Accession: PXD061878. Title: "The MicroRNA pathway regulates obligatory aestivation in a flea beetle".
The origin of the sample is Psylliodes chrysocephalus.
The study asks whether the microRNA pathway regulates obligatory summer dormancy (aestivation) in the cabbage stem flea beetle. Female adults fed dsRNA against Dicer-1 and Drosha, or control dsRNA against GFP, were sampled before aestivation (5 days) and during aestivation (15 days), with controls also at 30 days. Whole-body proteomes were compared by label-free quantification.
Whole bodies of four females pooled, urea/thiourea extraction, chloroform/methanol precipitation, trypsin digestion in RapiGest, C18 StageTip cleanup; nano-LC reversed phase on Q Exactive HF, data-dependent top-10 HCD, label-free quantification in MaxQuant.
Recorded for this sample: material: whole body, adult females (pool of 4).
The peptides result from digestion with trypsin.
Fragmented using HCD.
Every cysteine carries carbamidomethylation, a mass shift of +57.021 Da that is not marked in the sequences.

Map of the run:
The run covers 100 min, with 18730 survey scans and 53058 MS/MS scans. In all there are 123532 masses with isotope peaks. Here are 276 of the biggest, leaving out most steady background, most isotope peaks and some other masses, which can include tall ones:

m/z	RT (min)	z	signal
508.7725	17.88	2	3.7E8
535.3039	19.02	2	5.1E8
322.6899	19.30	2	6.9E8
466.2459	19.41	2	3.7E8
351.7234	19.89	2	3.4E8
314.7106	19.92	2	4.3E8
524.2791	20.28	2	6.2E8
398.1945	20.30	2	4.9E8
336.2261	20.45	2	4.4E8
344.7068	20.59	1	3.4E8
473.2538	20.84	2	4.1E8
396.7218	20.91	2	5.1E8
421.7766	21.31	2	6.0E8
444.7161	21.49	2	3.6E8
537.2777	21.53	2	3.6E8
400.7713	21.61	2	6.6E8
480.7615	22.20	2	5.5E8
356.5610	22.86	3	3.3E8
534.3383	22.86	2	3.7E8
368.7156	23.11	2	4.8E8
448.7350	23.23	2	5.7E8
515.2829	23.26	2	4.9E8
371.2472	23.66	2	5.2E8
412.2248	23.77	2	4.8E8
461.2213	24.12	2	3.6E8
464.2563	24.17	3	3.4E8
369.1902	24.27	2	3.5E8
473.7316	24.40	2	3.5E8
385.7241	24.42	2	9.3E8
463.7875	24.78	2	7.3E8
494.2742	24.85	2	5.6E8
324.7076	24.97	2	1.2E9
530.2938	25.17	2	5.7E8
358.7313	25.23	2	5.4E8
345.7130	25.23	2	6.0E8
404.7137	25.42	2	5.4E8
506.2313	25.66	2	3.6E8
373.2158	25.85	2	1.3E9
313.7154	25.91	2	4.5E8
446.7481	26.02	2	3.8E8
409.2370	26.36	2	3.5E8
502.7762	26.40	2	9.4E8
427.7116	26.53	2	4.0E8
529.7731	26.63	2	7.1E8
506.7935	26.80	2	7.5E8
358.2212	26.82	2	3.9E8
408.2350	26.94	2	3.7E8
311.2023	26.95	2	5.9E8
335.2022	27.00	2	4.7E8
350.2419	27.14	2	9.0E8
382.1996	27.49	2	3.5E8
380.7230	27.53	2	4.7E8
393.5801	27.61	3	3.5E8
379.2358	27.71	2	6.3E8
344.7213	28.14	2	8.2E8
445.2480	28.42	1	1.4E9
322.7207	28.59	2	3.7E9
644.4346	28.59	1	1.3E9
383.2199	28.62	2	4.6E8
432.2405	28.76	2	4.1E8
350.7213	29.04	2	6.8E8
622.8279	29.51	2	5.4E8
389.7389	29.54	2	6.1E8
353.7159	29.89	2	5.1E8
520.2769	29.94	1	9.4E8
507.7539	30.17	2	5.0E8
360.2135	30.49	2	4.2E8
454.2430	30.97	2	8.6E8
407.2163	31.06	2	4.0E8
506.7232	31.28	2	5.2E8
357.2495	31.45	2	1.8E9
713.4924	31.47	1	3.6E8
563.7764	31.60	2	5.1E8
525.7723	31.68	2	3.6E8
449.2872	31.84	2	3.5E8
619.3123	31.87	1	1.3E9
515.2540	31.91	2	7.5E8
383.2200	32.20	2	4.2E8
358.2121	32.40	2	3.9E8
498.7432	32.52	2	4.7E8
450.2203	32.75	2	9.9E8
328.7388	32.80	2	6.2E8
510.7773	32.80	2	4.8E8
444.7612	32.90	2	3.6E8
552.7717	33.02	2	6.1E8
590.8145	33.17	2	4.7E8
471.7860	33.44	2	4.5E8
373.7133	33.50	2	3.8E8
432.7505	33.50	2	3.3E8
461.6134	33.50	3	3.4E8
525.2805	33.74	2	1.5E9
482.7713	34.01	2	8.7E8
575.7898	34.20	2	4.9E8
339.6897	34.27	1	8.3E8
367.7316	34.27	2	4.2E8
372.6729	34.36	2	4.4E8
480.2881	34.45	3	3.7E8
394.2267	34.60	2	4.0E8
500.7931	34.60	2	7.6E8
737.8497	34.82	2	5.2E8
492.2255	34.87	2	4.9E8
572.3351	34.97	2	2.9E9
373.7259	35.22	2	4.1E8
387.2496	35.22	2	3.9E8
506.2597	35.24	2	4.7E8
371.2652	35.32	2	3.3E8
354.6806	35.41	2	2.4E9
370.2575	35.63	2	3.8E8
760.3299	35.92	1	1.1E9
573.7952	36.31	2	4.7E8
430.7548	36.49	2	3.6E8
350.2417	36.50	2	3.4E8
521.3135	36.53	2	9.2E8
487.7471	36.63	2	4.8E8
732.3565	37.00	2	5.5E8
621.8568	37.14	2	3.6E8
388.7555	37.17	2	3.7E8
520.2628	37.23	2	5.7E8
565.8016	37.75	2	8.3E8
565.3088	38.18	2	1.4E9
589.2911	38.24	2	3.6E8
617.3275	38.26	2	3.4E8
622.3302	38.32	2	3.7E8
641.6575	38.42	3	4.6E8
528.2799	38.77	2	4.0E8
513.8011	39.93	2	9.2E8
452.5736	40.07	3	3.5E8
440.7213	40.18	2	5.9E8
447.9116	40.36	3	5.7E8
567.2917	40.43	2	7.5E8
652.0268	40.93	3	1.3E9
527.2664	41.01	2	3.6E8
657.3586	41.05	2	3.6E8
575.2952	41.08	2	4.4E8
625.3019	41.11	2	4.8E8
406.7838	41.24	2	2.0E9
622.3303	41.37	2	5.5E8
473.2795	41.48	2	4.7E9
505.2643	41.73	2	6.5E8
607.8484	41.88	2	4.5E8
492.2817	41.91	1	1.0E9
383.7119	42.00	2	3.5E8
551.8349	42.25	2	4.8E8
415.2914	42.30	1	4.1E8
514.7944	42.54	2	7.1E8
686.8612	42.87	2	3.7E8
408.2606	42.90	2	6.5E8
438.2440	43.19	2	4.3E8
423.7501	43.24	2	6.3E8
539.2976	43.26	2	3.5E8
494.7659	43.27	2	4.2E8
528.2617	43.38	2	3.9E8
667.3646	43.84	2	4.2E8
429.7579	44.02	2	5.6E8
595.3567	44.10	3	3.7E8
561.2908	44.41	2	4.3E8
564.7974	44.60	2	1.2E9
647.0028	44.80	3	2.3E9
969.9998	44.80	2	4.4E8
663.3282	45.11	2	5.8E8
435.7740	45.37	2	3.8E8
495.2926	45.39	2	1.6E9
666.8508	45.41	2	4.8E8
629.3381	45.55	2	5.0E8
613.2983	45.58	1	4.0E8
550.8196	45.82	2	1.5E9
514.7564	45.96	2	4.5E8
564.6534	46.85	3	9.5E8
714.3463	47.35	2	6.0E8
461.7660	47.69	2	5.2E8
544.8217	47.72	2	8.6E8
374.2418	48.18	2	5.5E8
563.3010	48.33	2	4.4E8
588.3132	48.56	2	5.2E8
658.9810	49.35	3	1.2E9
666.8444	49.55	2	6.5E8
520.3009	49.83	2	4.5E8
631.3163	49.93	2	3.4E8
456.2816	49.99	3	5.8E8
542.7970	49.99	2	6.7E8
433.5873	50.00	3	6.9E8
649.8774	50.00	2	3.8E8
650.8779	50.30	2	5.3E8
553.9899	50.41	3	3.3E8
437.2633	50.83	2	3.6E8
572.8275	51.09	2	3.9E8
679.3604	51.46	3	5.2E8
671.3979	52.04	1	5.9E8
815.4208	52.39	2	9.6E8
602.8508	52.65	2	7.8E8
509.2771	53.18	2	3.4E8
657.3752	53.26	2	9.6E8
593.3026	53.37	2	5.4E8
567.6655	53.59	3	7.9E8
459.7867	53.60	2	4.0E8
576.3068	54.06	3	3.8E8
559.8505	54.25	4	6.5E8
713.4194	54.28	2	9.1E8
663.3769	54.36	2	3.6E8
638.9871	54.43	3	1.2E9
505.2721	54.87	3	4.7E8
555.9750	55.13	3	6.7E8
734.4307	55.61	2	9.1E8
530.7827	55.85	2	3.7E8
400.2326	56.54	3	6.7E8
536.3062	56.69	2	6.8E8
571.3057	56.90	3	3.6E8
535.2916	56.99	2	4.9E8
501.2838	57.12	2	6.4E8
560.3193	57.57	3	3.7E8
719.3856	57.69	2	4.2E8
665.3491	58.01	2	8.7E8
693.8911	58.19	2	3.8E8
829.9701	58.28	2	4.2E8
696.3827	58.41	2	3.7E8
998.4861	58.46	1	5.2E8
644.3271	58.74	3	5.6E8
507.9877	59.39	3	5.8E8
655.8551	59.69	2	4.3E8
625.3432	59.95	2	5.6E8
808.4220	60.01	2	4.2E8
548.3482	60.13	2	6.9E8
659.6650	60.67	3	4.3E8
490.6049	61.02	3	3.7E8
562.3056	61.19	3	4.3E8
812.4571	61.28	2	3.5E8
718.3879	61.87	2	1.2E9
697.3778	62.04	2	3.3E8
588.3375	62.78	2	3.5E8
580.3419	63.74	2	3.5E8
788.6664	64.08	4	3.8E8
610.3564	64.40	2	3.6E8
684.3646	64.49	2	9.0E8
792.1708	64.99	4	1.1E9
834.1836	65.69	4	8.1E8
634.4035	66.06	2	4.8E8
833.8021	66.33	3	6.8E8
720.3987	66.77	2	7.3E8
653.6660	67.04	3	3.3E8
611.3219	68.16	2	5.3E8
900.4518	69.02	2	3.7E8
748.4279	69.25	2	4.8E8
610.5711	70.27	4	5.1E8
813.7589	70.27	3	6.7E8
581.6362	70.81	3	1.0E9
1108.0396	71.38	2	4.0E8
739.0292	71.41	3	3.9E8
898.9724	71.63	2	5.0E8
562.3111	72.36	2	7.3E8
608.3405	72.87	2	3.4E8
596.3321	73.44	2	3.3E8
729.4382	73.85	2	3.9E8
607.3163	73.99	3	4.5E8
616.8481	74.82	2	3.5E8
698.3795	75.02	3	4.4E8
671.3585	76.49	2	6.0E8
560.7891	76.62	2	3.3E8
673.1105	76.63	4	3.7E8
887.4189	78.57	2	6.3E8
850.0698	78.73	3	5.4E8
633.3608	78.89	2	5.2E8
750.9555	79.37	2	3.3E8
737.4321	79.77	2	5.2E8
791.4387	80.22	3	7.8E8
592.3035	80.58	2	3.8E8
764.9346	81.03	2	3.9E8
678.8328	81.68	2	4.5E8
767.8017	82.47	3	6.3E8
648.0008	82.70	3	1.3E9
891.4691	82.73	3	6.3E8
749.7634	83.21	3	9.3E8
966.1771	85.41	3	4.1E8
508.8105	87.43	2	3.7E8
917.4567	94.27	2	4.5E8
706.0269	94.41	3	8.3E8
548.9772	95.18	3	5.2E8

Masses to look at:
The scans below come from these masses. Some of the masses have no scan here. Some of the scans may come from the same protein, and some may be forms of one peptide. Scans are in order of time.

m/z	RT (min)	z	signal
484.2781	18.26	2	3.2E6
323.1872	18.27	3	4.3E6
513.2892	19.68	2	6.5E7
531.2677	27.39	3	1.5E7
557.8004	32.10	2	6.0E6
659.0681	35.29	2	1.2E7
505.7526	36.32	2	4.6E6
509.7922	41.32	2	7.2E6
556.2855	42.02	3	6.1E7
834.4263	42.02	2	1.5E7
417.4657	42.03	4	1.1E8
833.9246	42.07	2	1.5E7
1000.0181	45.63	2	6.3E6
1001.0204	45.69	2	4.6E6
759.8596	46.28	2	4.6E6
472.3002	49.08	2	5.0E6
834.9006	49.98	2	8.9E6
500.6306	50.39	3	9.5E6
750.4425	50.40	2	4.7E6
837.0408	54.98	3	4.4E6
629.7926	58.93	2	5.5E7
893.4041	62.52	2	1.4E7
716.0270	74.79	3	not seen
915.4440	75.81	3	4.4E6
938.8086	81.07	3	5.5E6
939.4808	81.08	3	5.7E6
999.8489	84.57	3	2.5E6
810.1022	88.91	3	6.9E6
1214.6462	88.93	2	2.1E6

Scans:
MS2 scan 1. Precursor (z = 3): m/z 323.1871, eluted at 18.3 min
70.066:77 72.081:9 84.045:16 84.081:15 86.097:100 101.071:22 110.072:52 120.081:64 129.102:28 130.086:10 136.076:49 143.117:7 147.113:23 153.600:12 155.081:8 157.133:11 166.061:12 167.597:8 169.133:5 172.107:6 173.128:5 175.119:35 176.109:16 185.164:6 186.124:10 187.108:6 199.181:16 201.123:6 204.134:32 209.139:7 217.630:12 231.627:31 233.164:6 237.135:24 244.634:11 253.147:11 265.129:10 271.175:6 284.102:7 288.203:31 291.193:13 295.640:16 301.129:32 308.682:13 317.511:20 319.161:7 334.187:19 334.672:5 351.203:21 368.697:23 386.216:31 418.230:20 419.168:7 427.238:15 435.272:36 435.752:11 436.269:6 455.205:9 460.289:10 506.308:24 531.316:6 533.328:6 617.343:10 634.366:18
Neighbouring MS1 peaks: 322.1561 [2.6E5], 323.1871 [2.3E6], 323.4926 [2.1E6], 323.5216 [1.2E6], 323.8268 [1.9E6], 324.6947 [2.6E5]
Matched peaks: 175.119 is y1, 288.203 is y2, 435.272 is y3, 506.308 is y4, 634.366 is y5, 386.216 is y6^2, 435.752 is y7^2, 334.187 is b3, 167.597 is b3^2, 231.627 is b4^2, 271.175 is y2-NH3, 617.343 is y5-NH3, 427.238 is y7-NH3^2, 169.133 is a2, 317.511 is precursor-NH3^3, 209.139 is internal-VH-CO, 237.135 is internal-VH, 70.066 is P immonium, 72.081 is V immonium, 84.045 is Q-NH3 immonium, 86.097 is L/I immonium, 101.071 is Q immonium, 110.072 is H immonium, 120.081 is F immonium
Peptide call: PVHQAFLR, probability 90%
Source protein: Dolichyl-diphosphooligosaccharide--protein glycosyltransferase subunit 2 (PSYICH_LOCUS5376, A0A9P0CQR2)

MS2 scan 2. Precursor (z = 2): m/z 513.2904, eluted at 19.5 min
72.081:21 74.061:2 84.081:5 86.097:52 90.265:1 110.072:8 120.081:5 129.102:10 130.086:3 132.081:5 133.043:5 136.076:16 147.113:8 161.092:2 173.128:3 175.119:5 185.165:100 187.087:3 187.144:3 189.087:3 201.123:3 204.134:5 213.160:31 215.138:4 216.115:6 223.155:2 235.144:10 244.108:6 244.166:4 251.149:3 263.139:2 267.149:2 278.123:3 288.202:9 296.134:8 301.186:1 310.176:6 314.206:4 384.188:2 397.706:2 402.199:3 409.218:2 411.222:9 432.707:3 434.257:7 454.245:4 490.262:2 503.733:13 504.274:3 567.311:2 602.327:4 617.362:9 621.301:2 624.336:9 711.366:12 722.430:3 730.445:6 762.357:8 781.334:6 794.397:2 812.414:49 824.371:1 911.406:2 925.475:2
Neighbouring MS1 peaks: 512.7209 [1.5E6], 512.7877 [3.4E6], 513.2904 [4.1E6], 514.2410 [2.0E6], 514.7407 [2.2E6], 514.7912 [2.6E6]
Matched peaks: 147.113 is y1, 310.176 is y2, 411.222 is y3, 567.311 is y5, 624.336 is y6, 711.366 is y7, 812.414 is y8, 213.160 is b2, 314.206 is b3, 129.102 is y1-H2O, 130.086 is y1-NH3, 794.397 is y8-H2O, 397.706 is y8-H2O^2, 454.245 is y9-H2O^2, 185.165 is a2, 504.274 is precursor-NH3^2, 161.092 is internal-TS-CO, 173.128 is internal-VT-CO, 187.144 is internal-IT-CO, 189.087 is internal-TS, 201.123 is internal-VT, 215.138 is internal-IT, 72.081 is V immonium, 74.061 is T immonium, 84.081 is K-NH3 immonium, 86.097 is L/I immonium, 136.076 is Y immonium
Peptide call: VITSGGVTYK with an M+1 precursor, probability 90%

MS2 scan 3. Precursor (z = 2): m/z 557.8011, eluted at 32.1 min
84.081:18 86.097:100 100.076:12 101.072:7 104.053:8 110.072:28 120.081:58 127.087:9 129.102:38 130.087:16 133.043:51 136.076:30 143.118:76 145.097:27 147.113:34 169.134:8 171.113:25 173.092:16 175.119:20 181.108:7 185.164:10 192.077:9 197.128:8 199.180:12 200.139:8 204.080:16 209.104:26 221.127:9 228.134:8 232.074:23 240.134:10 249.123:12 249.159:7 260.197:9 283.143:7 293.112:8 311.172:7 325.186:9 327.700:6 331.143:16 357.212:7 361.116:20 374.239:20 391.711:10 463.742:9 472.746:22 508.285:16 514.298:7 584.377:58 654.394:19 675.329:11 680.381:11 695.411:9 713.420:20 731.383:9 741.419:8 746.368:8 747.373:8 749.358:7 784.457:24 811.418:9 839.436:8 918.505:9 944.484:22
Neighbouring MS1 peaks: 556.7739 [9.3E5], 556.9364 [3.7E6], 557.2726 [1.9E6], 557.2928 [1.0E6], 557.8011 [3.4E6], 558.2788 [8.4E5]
Matched peaks: 147.113 is y1, 260.197 is y2, 374.239 is y3, 584.377 is y5, 713.420 is y6, 357.212 is y6^2, 784.457 is y7, 944.484 is y8, 472.746 is y8^2, 171.113 is b2, 331.143 is b3, 129.102 is y1-H2O, 130.087 is y1-NH3, 695.411 is y6-H2O, 463.742 is y8-H2O^2, 143.118 is a2, 200.139 is internal-IN-CO, 204.080 is internal-CA-CO, 228.134 is internal-IN, 232.074 is internal-CA, 325.186 is internal-PIN, 361.116 is internal-CAE, 84.081 is K-NH3 immonium, 86.097 is L/I immonium, 133.043 is C(cam) immonium
Peptide call: GICAEPINLK, probability 99%
Source protein: dynamin GTPase (PSYICH_LOCUS13350, A0A9P0D386)

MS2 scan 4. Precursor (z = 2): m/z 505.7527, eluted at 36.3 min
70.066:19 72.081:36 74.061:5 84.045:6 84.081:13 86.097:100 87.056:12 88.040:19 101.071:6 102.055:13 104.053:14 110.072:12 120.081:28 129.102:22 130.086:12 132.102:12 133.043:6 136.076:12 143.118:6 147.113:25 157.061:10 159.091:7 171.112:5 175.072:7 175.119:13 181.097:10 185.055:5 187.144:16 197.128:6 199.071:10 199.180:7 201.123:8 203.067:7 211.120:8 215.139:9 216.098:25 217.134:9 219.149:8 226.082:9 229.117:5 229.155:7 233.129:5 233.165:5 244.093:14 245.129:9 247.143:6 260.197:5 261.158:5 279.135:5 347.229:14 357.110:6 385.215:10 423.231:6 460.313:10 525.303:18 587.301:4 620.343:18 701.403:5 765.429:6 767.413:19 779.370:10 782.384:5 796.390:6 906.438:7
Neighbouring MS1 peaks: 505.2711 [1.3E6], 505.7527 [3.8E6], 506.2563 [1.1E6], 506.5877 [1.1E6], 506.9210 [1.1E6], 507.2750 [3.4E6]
Matched peaks: 147.113 is y1, 260.197 is y2, 347.229 is y3, 460.313 is y4, 620.343 is y5, 767.413 is y6, 244.093 is b2, 129.102 is y1-H2O, 130.086 is y1-NH3, 226.082 is b2-H2O, 87.056 is a1, 216.098 is a2, 84.045 is E-H2O immonium, 84.081 is K-NH3 immonium, 86.097 is L/I immonium, 102.055 is E immonium, 120.081 is F immonium, 133.043 is C(cam) immonium
Peptide call: NEFCLSIK, probability 99%
Source protein: C-type lectin domain-containing protein (PSYICH_LOCUS153, A0A9P0G791)

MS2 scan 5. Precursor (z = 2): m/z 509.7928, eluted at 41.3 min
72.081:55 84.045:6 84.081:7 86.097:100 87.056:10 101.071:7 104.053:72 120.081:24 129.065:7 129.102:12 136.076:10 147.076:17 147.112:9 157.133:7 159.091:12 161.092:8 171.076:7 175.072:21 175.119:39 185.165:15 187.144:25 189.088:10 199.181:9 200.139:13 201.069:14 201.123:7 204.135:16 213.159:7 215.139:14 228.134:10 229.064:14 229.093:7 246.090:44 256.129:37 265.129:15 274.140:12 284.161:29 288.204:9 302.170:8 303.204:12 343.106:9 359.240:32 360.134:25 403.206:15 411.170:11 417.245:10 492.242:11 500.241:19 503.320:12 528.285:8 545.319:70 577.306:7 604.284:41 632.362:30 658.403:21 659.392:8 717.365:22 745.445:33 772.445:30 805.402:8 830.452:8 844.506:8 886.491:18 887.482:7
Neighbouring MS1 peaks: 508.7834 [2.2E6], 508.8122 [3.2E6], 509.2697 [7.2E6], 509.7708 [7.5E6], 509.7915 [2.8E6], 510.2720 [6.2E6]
Matched peaks: 147.112 is y1, 204.135 is y2, 303.204 is y3, 503.320 is y5, 632.362 is y6, 745.445 is y7, 844.506 is y8, 175.072 is b2, 274.140 is b3, 129.102 is y1-H2O, 256.129 is b3-H2O, 147.076 is a2, 72.081 is V immonium, 84.045 is E-H2O immonium, 84.081 is K-NH3 immonium, 86.097 is L/I immonium
Peptide call: SSVIESLVGK, probability 99%
Source protein: dynamin GTPase (PSYICH_LOCUS13350, A0A9P0D386)
Likely co-fragmented peptide: MNNIWALR [z=2] - 175.119 is y1, 246.090 is b2, 288.204 is y2, 359.240 is y3, 360.134 is b3, 545.319 is y4, 658.403 is y5, 772.445 is y6, 886.491 is y7

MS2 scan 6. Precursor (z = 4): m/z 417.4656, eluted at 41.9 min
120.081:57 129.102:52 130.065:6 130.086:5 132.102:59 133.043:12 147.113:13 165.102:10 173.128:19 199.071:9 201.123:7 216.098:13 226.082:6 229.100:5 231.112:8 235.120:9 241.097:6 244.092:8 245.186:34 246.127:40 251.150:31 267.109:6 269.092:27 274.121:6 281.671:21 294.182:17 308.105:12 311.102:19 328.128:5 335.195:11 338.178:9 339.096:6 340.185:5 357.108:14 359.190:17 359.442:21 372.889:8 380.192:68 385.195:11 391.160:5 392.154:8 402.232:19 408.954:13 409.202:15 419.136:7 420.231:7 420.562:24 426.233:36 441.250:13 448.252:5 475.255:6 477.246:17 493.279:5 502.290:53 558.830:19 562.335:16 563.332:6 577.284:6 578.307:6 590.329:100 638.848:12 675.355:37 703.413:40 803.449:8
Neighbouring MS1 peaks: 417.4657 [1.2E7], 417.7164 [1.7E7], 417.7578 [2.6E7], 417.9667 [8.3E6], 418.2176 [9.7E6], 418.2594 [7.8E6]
Matched peaks: 147.113 is y1, 294.182 is y2, 441.250 is y3, 578.307 is y4, 675.355 is y5, 338.178 is y5^2, 803.449 is y6, 402.232 is y6^2, 502.290 is y8^2, 335.195 is y8^3, 558.830 is y9^2, 372.889 is y9^3, 638.848 is y10^2, 426.233 is y10^3, 475.255 is y11^3, 244.092 is b2, 391.160 is b3, 129.102 is y1-H2O, 130.086 is y1-NH3, 493.279 is y8-H2O^2, 226.082 is b2-H2O, 216.098 is a2, 120.081 is F immonium, 133.043 is C(cam) immonium
Peptide call: NEFCLSIKPHFFK, probability 99%
Source protein: C-type lectin domain-containing protein (PSYICH_LOCUS153, A0A9P0G791)

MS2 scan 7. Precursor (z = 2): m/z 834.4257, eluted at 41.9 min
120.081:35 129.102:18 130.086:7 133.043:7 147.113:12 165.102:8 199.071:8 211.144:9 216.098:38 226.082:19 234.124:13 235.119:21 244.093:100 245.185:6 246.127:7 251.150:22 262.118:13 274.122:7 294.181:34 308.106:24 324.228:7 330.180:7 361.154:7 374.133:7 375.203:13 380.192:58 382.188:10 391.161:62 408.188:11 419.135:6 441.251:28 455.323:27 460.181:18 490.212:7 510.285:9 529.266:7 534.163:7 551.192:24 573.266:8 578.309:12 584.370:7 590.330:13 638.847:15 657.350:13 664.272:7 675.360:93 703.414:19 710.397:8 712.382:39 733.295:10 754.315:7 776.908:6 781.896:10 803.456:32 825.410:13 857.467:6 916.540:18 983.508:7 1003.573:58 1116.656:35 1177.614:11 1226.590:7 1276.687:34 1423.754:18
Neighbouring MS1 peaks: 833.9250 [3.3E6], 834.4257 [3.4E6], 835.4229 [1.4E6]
Matched peaks: 147.113 is y1, 294.181 is y2, 441.251 is y3, 578.309 is y4, 675.360 is y5, 803.456 is y6, 916.540 is y7, 1003.573 is y8, 1116.656 is y9, 1276.687 is y10, 638.847 is y10^2, 1423.754 is y11, 712.382 is y11^2, 776.908 is y12^2, 244.093 is b2, 391.161 is b3, 551.192 is b4, 664.272 is b5, 1226.590 is b10, 129.102 is y1-H2O, 130.086 is y1-NH3, 226.082 is b2-H2O, 374.133 is b3-NH3, 534.163 is b4-NH3, 733.295 is b6-H2O, 216.098 is a2, 825.410 is precursor-NH3^2, 235.119 is internal-PH, 246.127 is internal-CL-CO, 274.122 is internal-CL, 308.106 is internal-FC, 361.154 is internal-CLS, 382.188 is internal-PHF, 510.285 is internal-KPHF, 120.081 is F immonium, 133.043 is C(cam) immonium
Peptide call: NEFCLSIKPHFFK with an M+1 precursor, probability 99%
Source protein: C-type lectin domain-containing protein (PSYICH_LOCUS153, A0A9P0G791)

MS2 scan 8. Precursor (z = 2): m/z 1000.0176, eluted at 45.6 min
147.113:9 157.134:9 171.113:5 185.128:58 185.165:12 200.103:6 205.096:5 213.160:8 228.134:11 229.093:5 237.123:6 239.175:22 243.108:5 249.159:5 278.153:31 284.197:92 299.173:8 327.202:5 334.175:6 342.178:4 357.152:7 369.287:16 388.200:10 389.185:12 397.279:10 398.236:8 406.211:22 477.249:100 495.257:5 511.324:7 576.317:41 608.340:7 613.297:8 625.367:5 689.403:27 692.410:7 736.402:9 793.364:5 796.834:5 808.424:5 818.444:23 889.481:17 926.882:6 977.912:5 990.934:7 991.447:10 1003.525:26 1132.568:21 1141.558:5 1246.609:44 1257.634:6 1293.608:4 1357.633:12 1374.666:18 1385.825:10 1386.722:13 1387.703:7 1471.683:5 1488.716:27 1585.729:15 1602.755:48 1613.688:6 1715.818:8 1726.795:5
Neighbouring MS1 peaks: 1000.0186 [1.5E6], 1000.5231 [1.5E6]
Matched peaks: 147.113 is y1, 278.153 is y2, 406.211 is y3, 477.249 is y4, 576.317 is y5, 689.403 is y6, 818.444 is y7, 889.481 is y8, 1003.525 is y9, 1132.568 is y10, 1246.609 is y11, 1374.666 is y12, 1488.716 is y13, 1602.755 is y14, 185.128 is b2, 284.197 is b3, 397.279 is b4, 511.324 is b5, 625.367 is b6, 388.200 is y3-H2O, 389.185 is y3-NH3, 1357.633 is y12-NH3, 1471.683 is y13-NH3, 1585.729 is y14-NH3, 793.364 is y14-NH3^2, 608.340 is b6-NH3, 736.402 is b7-NH3, 1293.608 is b12-NH3, 157.134 is a2, 369.287 is a4, 171.113 is internal-AV, 185.165 is internal-VI-CO, 200.103 is internal-AQ, 213.160 is internal-VI, 228.134 is internal-IN, 229.093 is internal-NN, 243.108 is internal-NQ, 299.173 is internal-VAQ, 327.202 is internal-VIN, 342.178 is internal-INN, 357.152 is internal-NNQ
Peptide call: LAVINNQNENAELVAQMK, probability 99%
Source protein: C-type lectin domain-containing protein (PSYICH_LOCUS153, A0A9P0G791)

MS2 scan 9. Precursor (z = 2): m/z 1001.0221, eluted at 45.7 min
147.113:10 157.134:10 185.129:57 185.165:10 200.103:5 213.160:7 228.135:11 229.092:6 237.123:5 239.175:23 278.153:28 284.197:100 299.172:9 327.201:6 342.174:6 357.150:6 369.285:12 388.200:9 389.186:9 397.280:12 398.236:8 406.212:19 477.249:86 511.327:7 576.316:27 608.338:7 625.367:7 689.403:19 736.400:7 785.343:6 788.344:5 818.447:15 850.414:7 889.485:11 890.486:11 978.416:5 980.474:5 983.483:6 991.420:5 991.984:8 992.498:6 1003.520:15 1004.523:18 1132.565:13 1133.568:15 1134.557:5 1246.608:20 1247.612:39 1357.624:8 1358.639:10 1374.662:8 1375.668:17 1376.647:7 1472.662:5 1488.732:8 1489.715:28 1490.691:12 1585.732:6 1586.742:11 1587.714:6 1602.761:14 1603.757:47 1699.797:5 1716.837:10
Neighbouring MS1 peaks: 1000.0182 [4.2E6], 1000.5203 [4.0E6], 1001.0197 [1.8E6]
Matched peaks: 147.113 is y1, 278.153 is y2, 406.212 is y3, 477.249 is y4, 576.316 is y5, 689.403 is y6, 818.447 is y7, 889.485 is y8, 1003.520 is y9, 1132.565 is y10, 1246.608 is y11, 1374.662 is y12, 1602.761 is y14, 185.129 is b2, 284.197 is b3, 397.280 is b4, 511.327 is b5, 625.367 is b6, 388.200 is y3-H2O, 389.186 is y3-NH3, 1585.732 is y14-NH3, 608.338 is b6-NH3, 736.400 is b7-NH3, 157.134 is a2, 369.285 is a4, 185.165 is internal-VI-CO, 200.103 is internal-AQ, 213.160 is internal-VI, 228.135 is internal-IN, 229.092 is internal-NN, 299.172 is internal-VAQ, 327.201 is internal-VIN, 342.174 is internal-INN, 357.150 is internal-NNQ, 398.236 is internal-AVIN, 890.486 is y8 13C, 1004.523 is y9 13C, 1133.568 is y10 13C, 1247.612 is y11 13C, 1375.668 is y12 13C, 1586.742 is y14-NH3 13C, 1603.757 is y14 13C
Peptide call: LAVINNQNENAELVAQMK with an M+2 precursor, probability 95%
Source protein: C-type lectin domain-containing protein (PSYICH_LOCUS153, A0A9P0G791)

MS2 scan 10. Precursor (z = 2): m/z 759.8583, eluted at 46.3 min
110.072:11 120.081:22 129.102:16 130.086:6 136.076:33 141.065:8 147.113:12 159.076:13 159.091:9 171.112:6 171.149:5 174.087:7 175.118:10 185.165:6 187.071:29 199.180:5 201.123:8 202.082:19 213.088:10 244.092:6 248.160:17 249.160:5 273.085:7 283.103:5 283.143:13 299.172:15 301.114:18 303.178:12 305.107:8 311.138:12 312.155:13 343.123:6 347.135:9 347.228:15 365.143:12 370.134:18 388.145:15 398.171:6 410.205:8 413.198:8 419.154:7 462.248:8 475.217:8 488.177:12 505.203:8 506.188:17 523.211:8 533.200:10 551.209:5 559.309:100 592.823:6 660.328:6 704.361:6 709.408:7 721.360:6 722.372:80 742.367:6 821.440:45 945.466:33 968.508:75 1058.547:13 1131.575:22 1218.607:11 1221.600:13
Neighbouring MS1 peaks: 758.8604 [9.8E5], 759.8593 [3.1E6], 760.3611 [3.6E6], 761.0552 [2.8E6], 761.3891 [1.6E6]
Matched peaks: 147.113 is y1, 248.160 is y2, 347.228 is y3, 559.309 is y5, 722.372 is y6, 821.440 is y7, 968.508 is y8, 1131.575 is y9, 1218.607 is y10, 187.071 is b2, 301.114 is b3, 388.145 is b4, 551.209 is b5, 129.102 is y1-H2O, 130.086 is y1-NH3, 704.361 is y6-H2O, 283.103 is b3-H2O, 370.134 is b4-H2O, 533.200 is b5-H2O, 159.076 is a2, 523.211 is a5, 174.087 is internal-NS-CO, 201.123 is internal-VT, 202.082 is internal-NS, 213.088 is internal-PD, 244.092 is internal-EN, 283.143 is internal-YF-CO, 311.138 is internal-YF, 312.155 is internal-PDV, 347.135 is internal-NSY-H2O, 365.143 is internal-NSY, 398.171 is internal-SYF, 410.205 is internal-YFV, 475.217 is internal-VYPD, 120.081 is F immonium, 136.076 is Y immonium
Peptide call: GENSYFVYPDVTK, probability 99%
Source protein: C-type lectin domain-containing protein (PSYICH_LOCUS153, A0A9P0G791)

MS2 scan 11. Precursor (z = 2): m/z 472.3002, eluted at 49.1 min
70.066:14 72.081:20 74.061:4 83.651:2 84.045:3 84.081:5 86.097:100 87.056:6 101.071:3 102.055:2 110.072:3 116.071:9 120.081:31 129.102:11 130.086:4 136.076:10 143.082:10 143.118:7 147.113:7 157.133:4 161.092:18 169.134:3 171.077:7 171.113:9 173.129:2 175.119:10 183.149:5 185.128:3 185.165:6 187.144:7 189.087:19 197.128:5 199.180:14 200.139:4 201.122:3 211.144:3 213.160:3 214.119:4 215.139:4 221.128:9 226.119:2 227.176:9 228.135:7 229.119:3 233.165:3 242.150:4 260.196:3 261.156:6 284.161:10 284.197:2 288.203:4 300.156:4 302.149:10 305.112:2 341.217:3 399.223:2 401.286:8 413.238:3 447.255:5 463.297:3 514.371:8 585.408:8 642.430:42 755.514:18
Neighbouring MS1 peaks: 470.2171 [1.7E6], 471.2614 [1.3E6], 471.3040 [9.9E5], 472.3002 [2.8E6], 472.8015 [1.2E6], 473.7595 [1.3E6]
Matched peaks: 175.119 is y1, 288.203 is y2, 401.286 is y3, 514.371 is y4, 585.408 is y5, 642.430 is y6, 755.514 is y7, 189.087 is b2, 171.077 is b2-H2O, 284.161 is b3-H2O, 161.092 is a2, 463.297 is precursor-H2O^2, 143.118 is internal-LG-CO, 157.133 is internal-AL-CO, 171.113 is internal-LG, 185.128 is internal-AL, 187.144 is internal-TL-CO, 197.128 is internal-TL-H2O, 199.180 is internal-LL-CO, 215.139 is internal-TL, 227.176 is internal-LL, 242.150 is internal-LGA, 74.061 is T immonium, 86.097 is L/I immonium
Peptide call: STLGALLLR, probability 99%
Source protein: ATP-binding cassette sub-family B member 10, mitochondrial (PSYICH_LOCUS3871, A0A9P0CL27)

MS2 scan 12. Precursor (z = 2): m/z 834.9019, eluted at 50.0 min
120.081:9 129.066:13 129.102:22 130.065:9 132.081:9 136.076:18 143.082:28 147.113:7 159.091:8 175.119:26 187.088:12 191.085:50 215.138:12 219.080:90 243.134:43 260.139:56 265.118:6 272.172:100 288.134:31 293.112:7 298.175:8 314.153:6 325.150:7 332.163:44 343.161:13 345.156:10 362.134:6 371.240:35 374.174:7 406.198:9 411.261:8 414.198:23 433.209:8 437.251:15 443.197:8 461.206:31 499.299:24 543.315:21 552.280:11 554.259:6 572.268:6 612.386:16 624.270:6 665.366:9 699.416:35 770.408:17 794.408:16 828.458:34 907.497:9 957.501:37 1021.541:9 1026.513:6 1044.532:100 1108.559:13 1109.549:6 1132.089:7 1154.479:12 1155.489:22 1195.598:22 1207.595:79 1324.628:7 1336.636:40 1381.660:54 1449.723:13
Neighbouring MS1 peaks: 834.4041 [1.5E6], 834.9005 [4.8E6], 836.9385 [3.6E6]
Matched peaks: 175.119 is y1, 437.251 is y3, 552.280 is y4, 665.366 is y5, 794.408 is y6, 907.497 is y7, 1021.541 is y8, 1108.559 is y9, 1195.598 is y10, 1324.628 is y11, 1381.660 is y12, 288.134 is b2, 345.156 is b3, 260.139 is a2, 136.076 is Y immonium, 159.091 is W immonium
Peptide call: TWGESSNLEIDYVR, probability 90%
Source protein: Uncharacterized protein (PSYICH_LOCUS6205, A0A9P0CNB5)
Likely co-fragmented peptide: SMLEYSEESLQVPR [z=2] - 219.080 is b2, 272.172 is y2, 332.163 is b3, 371.240 is y3, 461.206 is b4, 499.299 is y4, 612.386 is y5, 624.270 is b5, 699.416 is y6, 828.458 is y7, 957.501 is y8, 1044.532 is y9, 1207.595 is y10, 1336.636 is y11, 1449.723 is y12

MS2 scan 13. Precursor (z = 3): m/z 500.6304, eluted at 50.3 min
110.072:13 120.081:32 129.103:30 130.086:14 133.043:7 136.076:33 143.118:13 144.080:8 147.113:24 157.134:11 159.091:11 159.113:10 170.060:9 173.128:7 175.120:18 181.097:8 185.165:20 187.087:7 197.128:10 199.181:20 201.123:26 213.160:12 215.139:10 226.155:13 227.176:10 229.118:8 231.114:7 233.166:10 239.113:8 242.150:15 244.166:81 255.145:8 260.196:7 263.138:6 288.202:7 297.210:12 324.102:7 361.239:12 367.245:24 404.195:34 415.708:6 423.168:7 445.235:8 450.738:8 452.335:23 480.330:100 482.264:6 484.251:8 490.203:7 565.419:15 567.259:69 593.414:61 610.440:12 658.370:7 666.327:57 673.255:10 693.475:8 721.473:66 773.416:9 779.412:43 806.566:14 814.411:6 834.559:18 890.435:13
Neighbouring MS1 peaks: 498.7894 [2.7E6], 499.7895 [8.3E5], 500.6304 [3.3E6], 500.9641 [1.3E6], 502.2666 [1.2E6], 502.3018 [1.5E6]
Matched peaks: 147.113 is y1, 244.166 is y2, 404.195 is y3, 567.259 is y4, 666.327 is y5, 779.412 is y6, 367.245 is b3, 480.330 is b4, 593.414 is b5, 297.210 is b5^2, 721.473 is b6, 361.239 is b6^2, 834.559 is b7, 129.103 is y1-H2O, 130.086 is y1-NH3, 226.155 is y2-H2O, 175.120 is b3-H2O^2, 288.202 is b5-H2O^2, 452.335 is a4, 565.419 is a5, 693.475 is a6, 806.566 is a7, 185.165 is internal-LV-CO, 199.181 is internal-LI-CO, 213.160 is internal-LV, 227.176 is internal-LI, 242.150 is internal-LQ, 263.138 is internal-VY, 324.102 is internal-YC, 423.168 is internal-VYC, 133.043 is C(cam) immonium, 136.076 is Y immonium
Peptide call: RPLILQLVYCPK, probability 99%
Source protein: dynamin GTPase (PSYICH_LOCUS13350, A0A9P0D386)

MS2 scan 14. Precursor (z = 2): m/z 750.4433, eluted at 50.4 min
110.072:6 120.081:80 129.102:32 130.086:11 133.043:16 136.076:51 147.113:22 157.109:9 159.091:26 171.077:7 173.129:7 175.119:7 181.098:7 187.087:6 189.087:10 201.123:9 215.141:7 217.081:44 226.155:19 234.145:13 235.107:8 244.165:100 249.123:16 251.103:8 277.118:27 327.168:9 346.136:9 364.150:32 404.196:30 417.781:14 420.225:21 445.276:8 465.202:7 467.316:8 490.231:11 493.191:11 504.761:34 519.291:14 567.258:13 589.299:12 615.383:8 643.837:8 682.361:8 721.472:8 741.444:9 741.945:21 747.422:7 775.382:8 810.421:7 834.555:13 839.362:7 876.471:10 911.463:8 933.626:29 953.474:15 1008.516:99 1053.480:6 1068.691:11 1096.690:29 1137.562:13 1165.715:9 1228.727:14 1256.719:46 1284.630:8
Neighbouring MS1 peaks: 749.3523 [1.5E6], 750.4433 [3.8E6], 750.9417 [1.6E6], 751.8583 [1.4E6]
The same neutral mass as scan 13, at another charge and at about the same time. Recurring here: scan 13's b6, b7, y1, y2, y3 and y4.
Matched peaks: 147.113 is y1, 244.165 is y2, 404.196 is y3, 567.258 is y4, 721.472 is b6, 834.555 is b7, 417.781 is b7^2, 933.626 is b8, 467.316 is b8^2, 1096.690 is b9, 1256.719 is b10, 129.102 is y1-H2O, 130.086 is y1-NH3, 226.155 is y2-H2O, 1068.691 is a9, 1228.727 is a10, 133.043 is C(cam) immonium, 136.076 is Y immonium
Peptide call: RPLILQLVYCPK, probability 99%
Source protein: dynamin GTPase (PSYICH_LOCUS13350, A0A9P0D386)
Likely co-fragmented peptide: TDFEPTQYVWSK [z=2] - 217.081 is b2, 234.145 is y2, 364.150 is b3, 420.225 is y3, 493.191 is b4, 519.291 is y4, 682.361 is y5, 911.463 is y7, 1008.516 is y8, 1137.562 is y9, 1284.630 is y10

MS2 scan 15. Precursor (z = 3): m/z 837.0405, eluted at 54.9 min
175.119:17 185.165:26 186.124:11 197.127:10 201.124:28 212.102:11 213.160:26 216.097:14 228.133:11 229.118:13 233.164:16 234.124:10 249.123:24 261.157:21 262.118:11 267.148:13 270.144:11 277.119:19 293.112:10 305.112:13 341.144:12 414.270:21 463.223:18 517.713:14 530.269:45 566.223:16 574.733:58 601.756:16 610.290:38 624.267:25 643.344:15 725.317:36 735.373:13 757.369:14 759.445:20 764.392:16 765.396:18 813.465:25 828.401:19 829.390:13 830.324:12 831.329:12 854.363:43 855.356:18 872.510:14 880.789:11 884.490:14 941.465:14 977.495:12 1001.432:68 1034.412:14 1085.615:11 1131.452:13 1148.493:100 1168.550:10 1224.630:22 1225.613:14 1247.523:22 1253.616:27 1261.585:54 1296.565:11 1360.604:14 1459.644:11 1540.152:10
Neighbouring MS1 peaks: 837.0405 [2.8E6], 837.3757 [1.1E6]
Matched peaks: 175.119 is y1, 463.223 is y4, 610.290 is y5, 725.317 is y6, 854.363 is y7, 1001.432 is y8, 1148.493 is y9, 1261.585 is y10, 1034.412 is b9, 517.713 is b9^2, 574.733 is b10^2, 1247.523 is b11, 624.267 is b11^2, 1360.604 is b12, 566.223 is b10-NH3^2, 185.165 is internal-VL-CO, 213.160 is internal-VL, 216.097 is internal-NT, 233.164 is internal-LF-CO, 249.123 is internal-FE-CO, 261.157 is internal-LF, 277.119 is internal-FE
Peptide call: YNTHTDSTNNVLFFEDFSSNR with an M+1 precursor, probability 99%
Source protein: Uncharacterized protein (PSYICH_LOCUS6205, A0A9P0CNB5)

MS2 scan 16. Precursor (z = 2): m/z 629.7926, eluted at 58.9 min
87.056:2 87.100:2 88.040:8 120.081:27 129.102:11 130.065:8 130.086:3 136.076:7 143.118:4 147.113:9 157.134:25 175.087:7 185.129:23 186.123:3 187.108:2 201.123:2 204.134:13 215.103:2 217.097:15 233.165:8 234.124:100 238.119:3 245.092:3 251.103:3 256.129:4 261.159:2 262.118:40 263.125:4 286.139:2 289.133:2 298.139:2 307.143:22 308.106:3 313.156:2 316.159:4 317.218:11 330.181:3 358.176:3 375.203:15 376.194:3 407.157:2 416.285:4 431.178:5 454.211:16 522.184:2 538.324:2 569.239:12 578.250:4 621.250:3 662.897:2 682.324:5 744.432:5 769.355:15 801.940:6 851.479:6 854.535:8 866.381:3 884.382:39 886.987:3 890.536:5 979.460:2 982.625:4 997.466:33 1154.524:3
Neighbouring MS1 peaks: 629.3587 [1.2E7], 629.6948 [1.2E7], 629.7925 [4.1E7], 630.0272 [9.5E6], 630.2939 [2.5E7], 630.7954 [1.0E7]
Matched peaks: 147.113 is y1, 307.143 is y2, 454.211 is y3, 569.239 is y4, 682.324 is y5, 769.355 is y6, 884.382 is y7, 997.466 is y8, 262.118 is b2, 375.203 is b3, 129.102 is y1-H2O, 130.086 is y1-NH3, 289.133 is y2-H2O, 979.460 is y8-H2O, 245.092 is b2-NH3, 358.176 is b3-NH3, 87.056 is a1, 234.124 is a2, 201.123 is internal-SL, 233.165 is internal-FI-CO, 261.159 is internal-FI, 308.106 is internal-FC, 431.178 is internal-DSLD, 88.040 is D immonium, 120.081 is F immonium
Peptide call: NFIDSLDFCK, probability 99%
Source protein: C-type lectin domain-containing protein (PSYICH_LOCUS153, A0A9P0G791)

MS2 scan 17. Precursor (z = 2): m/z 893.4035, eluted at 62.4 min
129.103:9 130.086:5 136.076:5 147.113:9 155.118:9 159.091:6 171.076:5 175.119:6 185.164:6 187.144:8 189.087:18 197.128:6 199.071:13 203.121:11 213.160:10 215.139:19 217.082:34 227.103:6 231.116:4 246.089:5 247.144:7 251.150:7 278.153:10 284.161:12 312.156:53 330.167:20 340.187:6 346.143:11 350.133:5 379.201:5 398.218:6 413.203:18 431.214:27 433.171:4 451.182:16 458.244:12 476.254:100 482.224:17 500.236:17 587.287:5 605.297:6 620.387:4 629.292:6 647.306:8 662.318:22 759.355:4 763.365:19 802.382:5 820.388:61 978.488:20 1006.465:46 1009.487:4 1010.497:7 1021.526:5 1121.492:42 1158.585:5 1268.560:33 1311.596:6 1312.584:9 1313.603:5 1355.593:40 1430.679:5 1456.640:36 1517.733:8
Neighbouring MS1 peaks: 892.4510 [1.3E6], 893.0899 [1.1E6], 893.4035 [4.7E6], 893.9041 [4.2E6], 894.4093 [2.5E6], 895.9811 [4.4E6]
Matched peaks: 147.113 is y1, 278.153 is y2, 379.201 is y3, 476.254 is y4, 605.297 is y5, 662.318 is y6, 763.365 is y7, 820.388 is y8, 1006.465 is y9, 1121.492 is y10, 1268.560 is y11, 1355.593 is y12, 1456.640 is y13, 217.082 is b2, 330.167 is b3, 431.214 is b4, 129.103 is y1-H2O, 130.086 is y1-NH3, 458.244 is y4-H2O, 587.287 is y5-H2O, 802.382 is y8-H2O, 199.071 is b2-H2O, 312.156 is b3-H2O, 413.203 is b4-H2O, 500.236 is b5-H2O, 647.306 is b6-H2O, 189.087 is a2, 187.144 is internal-TI-CO, 197.128 is internal-TI-H2O, 215.139 is internal-TI, 227.103 is internal-EP, 350.133 is internal-SFD, 451.182 is internal-TSFD, 159.091 is W immonium
Peptide call: DTITSFDWGTGEPTMK, probability 99%
Source protein: C-type lectin domain-containing protein (PSYICH_LOCUS153, A0A9P0G791)

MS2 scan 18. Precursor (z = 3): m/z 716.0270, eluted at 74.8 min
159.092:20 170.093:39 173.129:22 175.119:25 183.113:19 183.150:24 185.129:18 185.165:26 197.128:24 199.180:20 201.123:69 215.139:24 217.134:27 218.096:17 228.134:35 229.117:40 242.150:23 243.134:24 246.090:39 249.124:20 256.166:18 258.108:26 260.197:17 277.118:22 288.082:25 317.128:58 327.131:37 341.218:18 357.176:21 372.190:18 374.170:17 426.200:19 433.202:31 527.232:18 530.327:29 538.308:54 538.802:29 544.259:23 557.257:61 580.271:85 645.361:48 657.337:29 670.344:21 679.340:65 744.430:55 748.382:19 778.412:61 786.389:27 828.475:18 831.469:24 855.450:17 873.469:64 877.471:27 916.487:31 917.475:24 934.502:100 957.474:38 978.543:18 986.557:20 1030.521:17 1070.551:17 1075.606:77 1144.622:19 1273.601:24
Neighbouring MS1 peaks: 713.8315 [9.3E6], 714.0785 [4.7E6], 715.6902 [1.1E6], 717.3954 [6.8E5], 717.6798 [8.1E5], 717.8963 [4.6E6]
Matched peaks: 530.327 is y5, 645.361 is y6, 744.430 is y7, 873.469 is y8, 986.557 is y9, 229.117 is b2, 557.257 is b5, 670.344 is b6, 855.450 is y8-H2O, 201.123 is a2, 256.166 is internal-AIA, 317.128 is internal-AMN
Peptide call: DLEQAIAMNGDIEVDGNLVK with an M+2 precursor, probability 85%
Source protein: RRM domain-containing protein (PSYICH_LOCUS8909, A0A9P0D034)

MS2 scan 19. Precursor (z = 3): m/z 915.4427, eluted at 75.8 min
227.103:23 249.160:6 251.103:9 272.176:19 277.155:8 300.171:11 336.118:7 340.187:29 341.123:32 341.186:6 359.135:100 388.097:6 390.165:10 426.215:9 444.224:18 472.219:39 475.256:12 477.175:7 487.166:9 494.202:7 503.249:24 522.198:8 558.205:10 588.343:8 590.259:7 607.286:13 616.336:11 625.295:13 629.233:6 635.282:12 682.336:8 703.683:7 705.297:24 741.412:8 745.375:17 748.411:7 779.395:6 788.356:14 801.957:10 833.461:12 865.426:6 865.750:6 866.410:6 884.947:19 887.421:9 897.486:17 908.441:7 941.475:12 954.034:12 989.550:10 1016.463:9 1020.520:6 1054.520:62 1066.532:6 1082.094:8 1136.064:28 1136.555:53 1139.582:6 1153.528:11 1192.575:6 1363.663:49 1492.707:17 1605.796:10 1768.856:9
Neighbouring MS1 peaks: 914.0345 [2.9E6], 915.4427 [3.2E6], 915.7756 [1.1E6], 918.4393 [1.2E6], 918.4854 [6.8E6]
Matched peaks: 625.295 is y6, 788.356 is y7, 887.421 is y8, 1016.463 is y9, 1153.528 is y10, 1363.663 is y12, 682.336 is y12^2, 1492.707 is y13, 1605.796 is y14, 1768.856 is y15, 941.475 is y16^2, 1054.520 is y18^2, 1136.064 is y19^2, 359.135 is b3, 472.219 is b4, 635.282 is b5, 607.286 is y6-H2O, 341.123 is b3-H2O, 444.224 is a4, 227.103 is internal-PE, 249.160 is internal-IY-CO, 272.176 is internal-WI-CO, 277.155 is internal-IY, 300.171 is internal-WI, 340.187 is internal-PEI, 390.165 is internal-YPE, 503.249 is internal-IYPE, 616.336 is internal-PEIYL, 745.375 is internal-PEIYLE
Peptide call: GDWIYPEIYLEPLHEVYGSGNYK with an M+2 precursor, probability 99%
Source protein: Uncharacterized protein (PSYICH_LOCUS6205, A0A9P0CNB5)

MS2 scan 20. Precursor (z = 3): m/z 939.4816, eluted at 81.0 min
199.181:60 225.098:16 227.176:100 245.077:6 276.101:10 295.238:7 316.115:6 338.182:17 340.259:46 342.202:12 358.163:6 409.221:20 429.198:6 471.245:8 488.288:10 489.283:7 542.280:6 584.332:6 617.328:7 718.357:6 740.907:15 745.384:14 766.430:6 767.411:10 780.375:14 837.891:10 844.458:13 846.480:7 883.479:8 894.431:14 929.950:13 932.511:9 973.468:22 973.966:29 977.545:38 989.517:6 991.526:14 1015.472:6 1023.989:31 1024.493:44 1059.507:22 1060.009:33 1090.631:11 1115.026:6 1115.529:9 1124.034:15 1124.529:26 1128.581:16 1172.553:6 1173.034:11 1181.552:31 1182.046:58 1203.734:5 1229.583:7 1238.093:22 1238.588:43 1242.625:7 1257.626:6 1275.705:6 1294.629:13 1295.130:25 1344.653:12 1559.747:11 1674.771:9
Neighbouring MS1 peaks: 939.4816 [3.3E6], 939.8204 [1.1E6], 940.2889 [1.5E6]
Matched peaks: 488.288 is y4, 617.328 is y5, 745.384 is y6, 844.458 is y7, 991.526 is y8, 1128.581 is y9, 1257.626 is y10, 1344.653 is y11, 1559.747 is y13, 780.375 is y13^2, 1674.771 is y14, 837.891 is y14^2, 894.431 is y15^2, 929.950 is y16^2, 973.468 is y17^2, 1023.989 is y18^2, 1059.507 is y19^2, 1124.034 is y20^2, 1181.552 is y21^2, 1238.093 is y22^2, 1294.629 is y23^2, 227.176 is b2, 340.259 is b3, 1015.472 is y18-NH3^2, 1115.026 is y20-H2O^2, 1115.529 is y20-NH3^2, 1172.553 is y21-H2O^2, 1173.034 is y21-NH3^2, 1229.583 is y22-NH3^2, 199.181 is a2, 245.077 is internal-DE, 316.115 is internal-DEA, 342.202 is internal-LLD, 358.163 is internal-LDE, 429.198 is internal-LDEA, 471.245 is internal-LLDE, 973.966 is y17^2 13C, 1024.493 is y18^2 13C, 1060.009 is y19^2 13C, 1124.529 is y20^2 13C, 1182.046 is y21^2 13C, 1238.588 is y22^2 13C, 1295.130 is y23^2 13C
Peptide call: ILLLDEATSALDSQSEHFVQEALER with an M+2 precursor, probability 99%
Source protein: ATP-binding cassette sub-family B member 10, mitochondrial (PSYICH_LOCUS3871, A0A9P0CL27)

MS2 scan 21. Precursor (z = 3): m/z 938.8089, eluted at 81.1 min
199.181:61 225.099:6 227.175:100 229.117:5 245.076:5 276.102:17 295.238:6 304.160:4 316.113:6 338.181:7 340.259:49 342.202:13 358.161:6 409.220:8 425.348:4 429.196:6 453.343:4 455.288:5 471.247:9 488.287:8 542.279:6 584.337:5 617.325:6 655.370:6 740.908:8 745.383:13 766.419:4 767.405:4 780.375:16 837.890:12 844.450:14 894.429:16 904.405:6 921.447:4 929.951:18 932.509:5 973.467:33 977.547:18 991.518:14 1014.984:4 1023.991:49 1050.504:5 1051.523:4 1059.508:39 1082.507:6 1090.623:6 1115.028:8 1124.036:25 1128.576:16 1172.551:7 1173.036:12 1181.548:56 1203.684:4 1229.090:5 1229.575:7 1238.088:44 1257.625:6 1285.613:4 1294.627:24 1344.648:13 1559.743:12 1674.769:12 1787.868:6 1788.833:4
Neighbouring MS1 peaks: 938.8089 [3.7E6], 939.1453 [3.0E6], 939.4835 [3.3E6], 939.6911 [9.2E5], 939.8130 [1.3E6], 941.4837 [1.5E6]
Matched peaks: 304.160 is y2, 488.287 is y4, 617.325 is y5, 745.383 is y6, 844.450 is y7, 991.518 is y8, 1128.576 is y9, 1257.625 is y10, 1344.648 is y11, 1559.743 is y13, 780.375 is y13^2, 1674.769 is y14, 837.890 is y14^2, 1787.868 is y15, 894.429 is y15^2, 929.951 is y16^2, 973.467 is y17^2, 1023.991 is y18^2, 1059.508 is y19^2, 1124.036 is y20^2, 1181.548 is y21^2, 1238.088 is y22^2, 1294.627 is y23^2, 227.175 is b2, 340.259 is b3, 453.343 is b4, 1014.984 is y18-H2O^2, 1050.504 is y19-H2O^2, 1115.028 is y20-H2O^2, 1173.036 is y21-NH3^2, 1229.090 is y22-H2O^2, 1229.575 is y22-NH3^2, 1285.613 is y23-H2O^2, 199.181 is a2, 425.348 is a4, 229.117 is internal-LD, 245.076 is internal-DE, 316.113 is internal-DEA, 342.202 is internal-LLD, 358.161 is internal-LDE, 429.196 is internal-LDEA, 455.288 is internal-LLLD, 471.247 is internal-LLDE
Peptide call: ILLLDEATSALDSQSEHFVQEALER, probability 99%
Source protein: ATP-binding cassette sub-family B member 10, mitochondrial (PSYICH_LOCUS3871, A0A9P0CL27)

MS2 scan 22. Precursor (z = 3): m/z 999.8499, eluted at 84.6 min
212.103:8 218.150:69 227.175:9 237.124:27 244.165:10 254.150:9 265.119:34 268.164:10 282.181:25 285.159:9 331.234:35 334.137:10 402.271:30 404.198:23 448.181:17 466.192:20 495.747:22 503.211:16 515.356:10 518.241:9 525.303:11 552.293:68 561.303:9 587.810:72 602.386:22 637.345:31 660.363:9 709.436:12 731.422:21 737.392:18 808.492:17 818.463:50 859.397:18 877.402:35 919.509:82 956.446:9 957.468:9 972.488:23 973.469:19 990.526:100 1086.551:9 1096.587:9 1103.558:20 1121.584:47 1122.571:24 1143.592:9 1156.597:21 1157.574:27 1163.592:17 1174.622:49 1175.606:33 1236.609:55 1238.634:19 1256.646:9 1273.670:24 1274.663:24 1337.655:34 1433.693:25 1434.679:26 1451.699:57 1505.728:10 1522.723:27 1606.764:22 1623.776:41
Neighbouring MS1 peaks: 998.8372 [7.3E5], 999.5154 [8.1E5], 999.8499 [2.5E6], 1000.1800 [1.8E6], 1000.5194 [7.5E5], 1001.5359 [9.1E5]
Matched peaks: 218.150 is y2, 331.234 is y3, 402.271 is y4, 515.356 is y5, 602.386 is y6, 731.422 is y7, 818.463 is y8, 919.509 is y9, 1121.584 is y11, 561.303 is y11^2, 1236.609 is y12, 1337.655 is y13, 1451.699 is y14, 1522.723 is y15, 1623.776 is y16, 265.119 is b2, 466.192 is b4, 877.402 is b8, 1103.558 is b10, 1174.622 is b11, 1273.670 is b12, 552.293 is y11-H2O^2, 1433.693 is y14-H2O, 1434.679 is y14-NH3, 1505.728 is y15-NH3, 1606.764 is y16-NH3, 334.137 is b3-H2O, 448.181 is b4-H2O, 859.397 is b8-H2O, 972.488 is b9-H2O, 973.469 is b9-NH3, 1086.551 is b10-NH3, 1156.597 is b11-H2O, 1157.574 is b11-NH3, 1256.646 is b12-NH3, 237.124 is a2, 212.103 is internal-NP, 227.175 is internal-II, 525.303 is internal-PNSII, 1274.663 is b12 13C
Peptide call: YTSNPNSIILAVVTANTDMATSESLAIAK with an M+2 precursor, probability 99%
Source protein: dynamin GTPase (PSYICH_LOCUS13350, A0A9P0D386)

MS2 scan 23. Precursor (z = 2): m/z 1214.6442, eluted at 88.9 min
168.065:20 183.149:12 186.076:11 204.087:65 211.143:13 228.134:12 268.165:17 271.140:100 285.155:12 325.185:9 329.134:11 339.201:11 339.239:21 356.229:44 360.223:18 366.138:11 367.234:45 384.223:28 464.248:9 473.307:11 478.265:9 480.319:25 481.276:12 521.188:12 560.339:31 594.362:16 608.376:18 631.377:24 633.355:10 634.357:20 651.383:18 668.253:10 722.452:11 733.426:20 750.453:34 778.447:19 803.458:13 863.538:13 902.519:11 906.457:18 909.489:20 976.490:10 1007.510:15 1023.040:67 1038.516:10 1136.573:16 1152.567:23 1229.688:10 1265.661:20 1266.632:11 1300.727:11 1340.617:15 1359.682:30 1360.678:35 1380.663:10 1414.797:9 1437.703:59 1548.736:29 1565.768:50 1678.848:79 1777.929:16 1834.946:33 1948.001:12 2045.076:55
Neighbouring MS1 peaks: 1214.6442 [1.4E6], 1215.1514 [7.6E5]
Matched peaks: 360.223 is y3, 473.307 is y4, 560.339 is y5, 631.377 is y6, 778.447 is y7, 909.489 is y8, 1038.516 is y9, 1152.567 is y10, 1265.661 is y11, 1380.663 is y12, 1437.703 is y13, 1565.768 is y14, 1678.848 is y15, 1777.929 is y16, 1834.946 is y17, 1948.001 is y18, 2045.076 is y19, 1023.040 is y19^2, 271.140 is b3, 384.223 is b4, 481.276 is b5, 594.362 is b6, 651.383 is b7, 750.453 is b8, 863.538 is b9, 1548.736 is y14-NH3, 464.248 is b5-NH3, 634.357 is b7-NH3, 733.426 is b8-NH3, 356.229 is a4, 722.452 is a8, 183.149 is internal-LP-CO, 211.143 is internal-LP, 228.134 is internal-NL, 268.165 is internal-PLG, 285.155 is internal-GNL, 325.185 is internal-NLP, 367.234 is internal-PLGV, 480.319 is internal-PLGVI, 608.376 is internal-PLGVIQ
Peptide call: VGNLPLGVIQGDINEMFASLNVK, probability 99%
Source protein: RRM domain-containing protein (PSYICH_LOCUS8909, A0A9P0D034)

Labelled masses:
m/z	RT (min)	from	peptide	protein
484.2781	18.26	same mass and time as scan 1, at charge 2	PVHQAFLR	Dolichyl-diphosphooligosaccharide--protein glycosyltransferase subunit 2 (A0A9P0CQR2)
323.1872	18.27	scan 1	PVHQAFLR	Dolichyl-diphosphooligosaccharide--protein glycosyltransferase subunit 2 (A0A9P0CQR2)
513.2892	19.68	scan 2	VITSGGVTYK with an M+1 precursor	-
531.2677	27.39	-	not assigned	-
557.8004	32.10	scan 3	GICAEPINLK	dynamin GTPase (A0A9P0D386)
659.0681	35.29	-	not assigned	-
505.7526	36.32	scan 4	NEFCLSIK	C-type lectin domain-containing protein (A0A9P0G791)
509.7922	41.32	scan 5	SSVIESLVGK	dynamin GTPase (A0A9P0D386)
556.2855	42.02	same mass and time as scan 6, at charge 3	NEFCLSIKPHFFK	C-type lectin domain-containing protein (A0A9P0G791)
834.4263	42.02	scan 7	NEFCLSIKPHFFK with an M+1 precursor	C-type lectin domain-containing protein (A0A9P0G791)
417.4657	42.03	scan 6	NEFCLSIKPHFFK	C-type lectin domain-containing protein (A0A9P0G791)
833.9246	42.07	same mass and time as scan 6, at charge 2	NEFCLSIKPHFFK	C-type lectin domain-containing protein (A0A9P0G791)
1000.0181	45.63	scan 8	LAVINNQNENAELVAQMK	C-type lectin domain-containing protein (A0A9P0G791)
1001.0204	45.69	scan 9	LAVINNQNENAELVAQMK with an M+2 precursor	C-type lectin domain-containing protein (A0A9P0G791)
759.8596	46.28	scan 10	GENSYFVYPDVTK	C-type lectin domain-containing protein (A0A9P0G791)
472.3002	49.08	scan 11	STLGALLLR	ATP-binding cassette sub-family B member 10, mitochondrial (A0A9P0CL27)
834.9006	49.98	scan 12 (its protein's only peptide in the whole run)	TWGESSNLEIDYVR	Uncharacterized protein (A0A9P0CNB5) (rests on one peptide)
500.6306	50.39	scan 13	RPLILQLVYCPK	dynamin GTPase (A0A9P0D386)
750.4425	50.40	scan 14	RPLILQLVYCPK	dynamin GTPase (A0A9P0D386)
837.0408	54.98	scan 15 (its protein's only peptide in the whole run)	YNTHTDSTNNVLFFEDFSSNR with an M+1 precursor	Uncharacterized protein (A0A9P0CNB5) (rests on one peptide)
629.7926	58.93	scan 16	NFIDSLDFCK	C-type lectin domain-containing protein (A0A9P0G791)
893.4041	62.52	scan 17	DTITSFDWGTGEPTMK	C-type lectin domain-containing protein (A0A9P0G791)
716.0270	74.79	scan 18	DLEQAIAMNGDIEVDGNLVK with an M+2 precursor	RRM domain-containing protein (A0A9P0D034)
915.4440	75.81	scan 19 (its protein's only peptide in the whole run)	GDWIYPEIYLEPLHEVYGSGNYK with an M+2 precursor	Uncharacterized protein (A0A9P0CNB5) (rests on one peptide)
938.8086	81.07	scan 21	ILLLDEATSALDSQSEHFVQEALER	ATP-binding cassette sub-family B member 10, mitochondrial (A0A9P0CL27)
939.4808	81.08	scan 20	ILLLDEATSALDSQSEHFVQEALER with an M+2 precursor	ATP-binding cassette sub-family B member 10, mitochondrial (A0A9P0CL27)
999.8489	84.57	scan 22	YTSNPNSIILAVVTANTDMATSESLAIAK with an M+2 precursor	dynamin GTPase (A0A9P0D386)
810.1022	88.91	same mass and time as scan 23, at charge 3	VGNLPLGVIQGDINEMFASLNVK	RRM domain-containing protein (A0A9P0D034)
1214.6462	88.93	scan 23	VGNLPLGVIQGDINEMFASLNVK	RRM domain-containing protein (A0A9P0D034)

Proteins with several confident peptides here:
- Scans 3, 5, 13, 14 and 22: 4 peptides of dynamin GTPase (PSYICH_LOCUS13350, A0A9P0D386). These scans cover residues 39-48, 61-72, 124-133 and 173-201 of its 714 residues.
- Scans 4, 6, 7, 8, 9, 10, 16 and 17: 6 peptides of C-type lectin domain-containing protein (PSYICH_LOCUS153, A0A9P0G791). These scans cover residues 35-57, 63-80 and 109-137 of its 158 residues.
- Scans 11, 20 and 21: 2 peptides of ATP-binding cassette sub-family B member 10, mitochondrial (PSYICH_LOCUS3871, A0A9P0CL27). These scans cover residues 461-469 and 581-605 of its 666 residues.
- Scans 12, 15 and 19: 3 peptides of Uncharacterized protein (PSYICH_LOCUS6205, A0A9P0CNB5). These scans cover residues 151-171, 285-307 and 458-471 of its 475 residues.
- Scans 18 and 23: 2 peptides of RRM domain-containing protein (PSYICH_LOCUS8909, A0A9P0D034). These scans cover residues 46-68 and 94-113 of its 300 residues.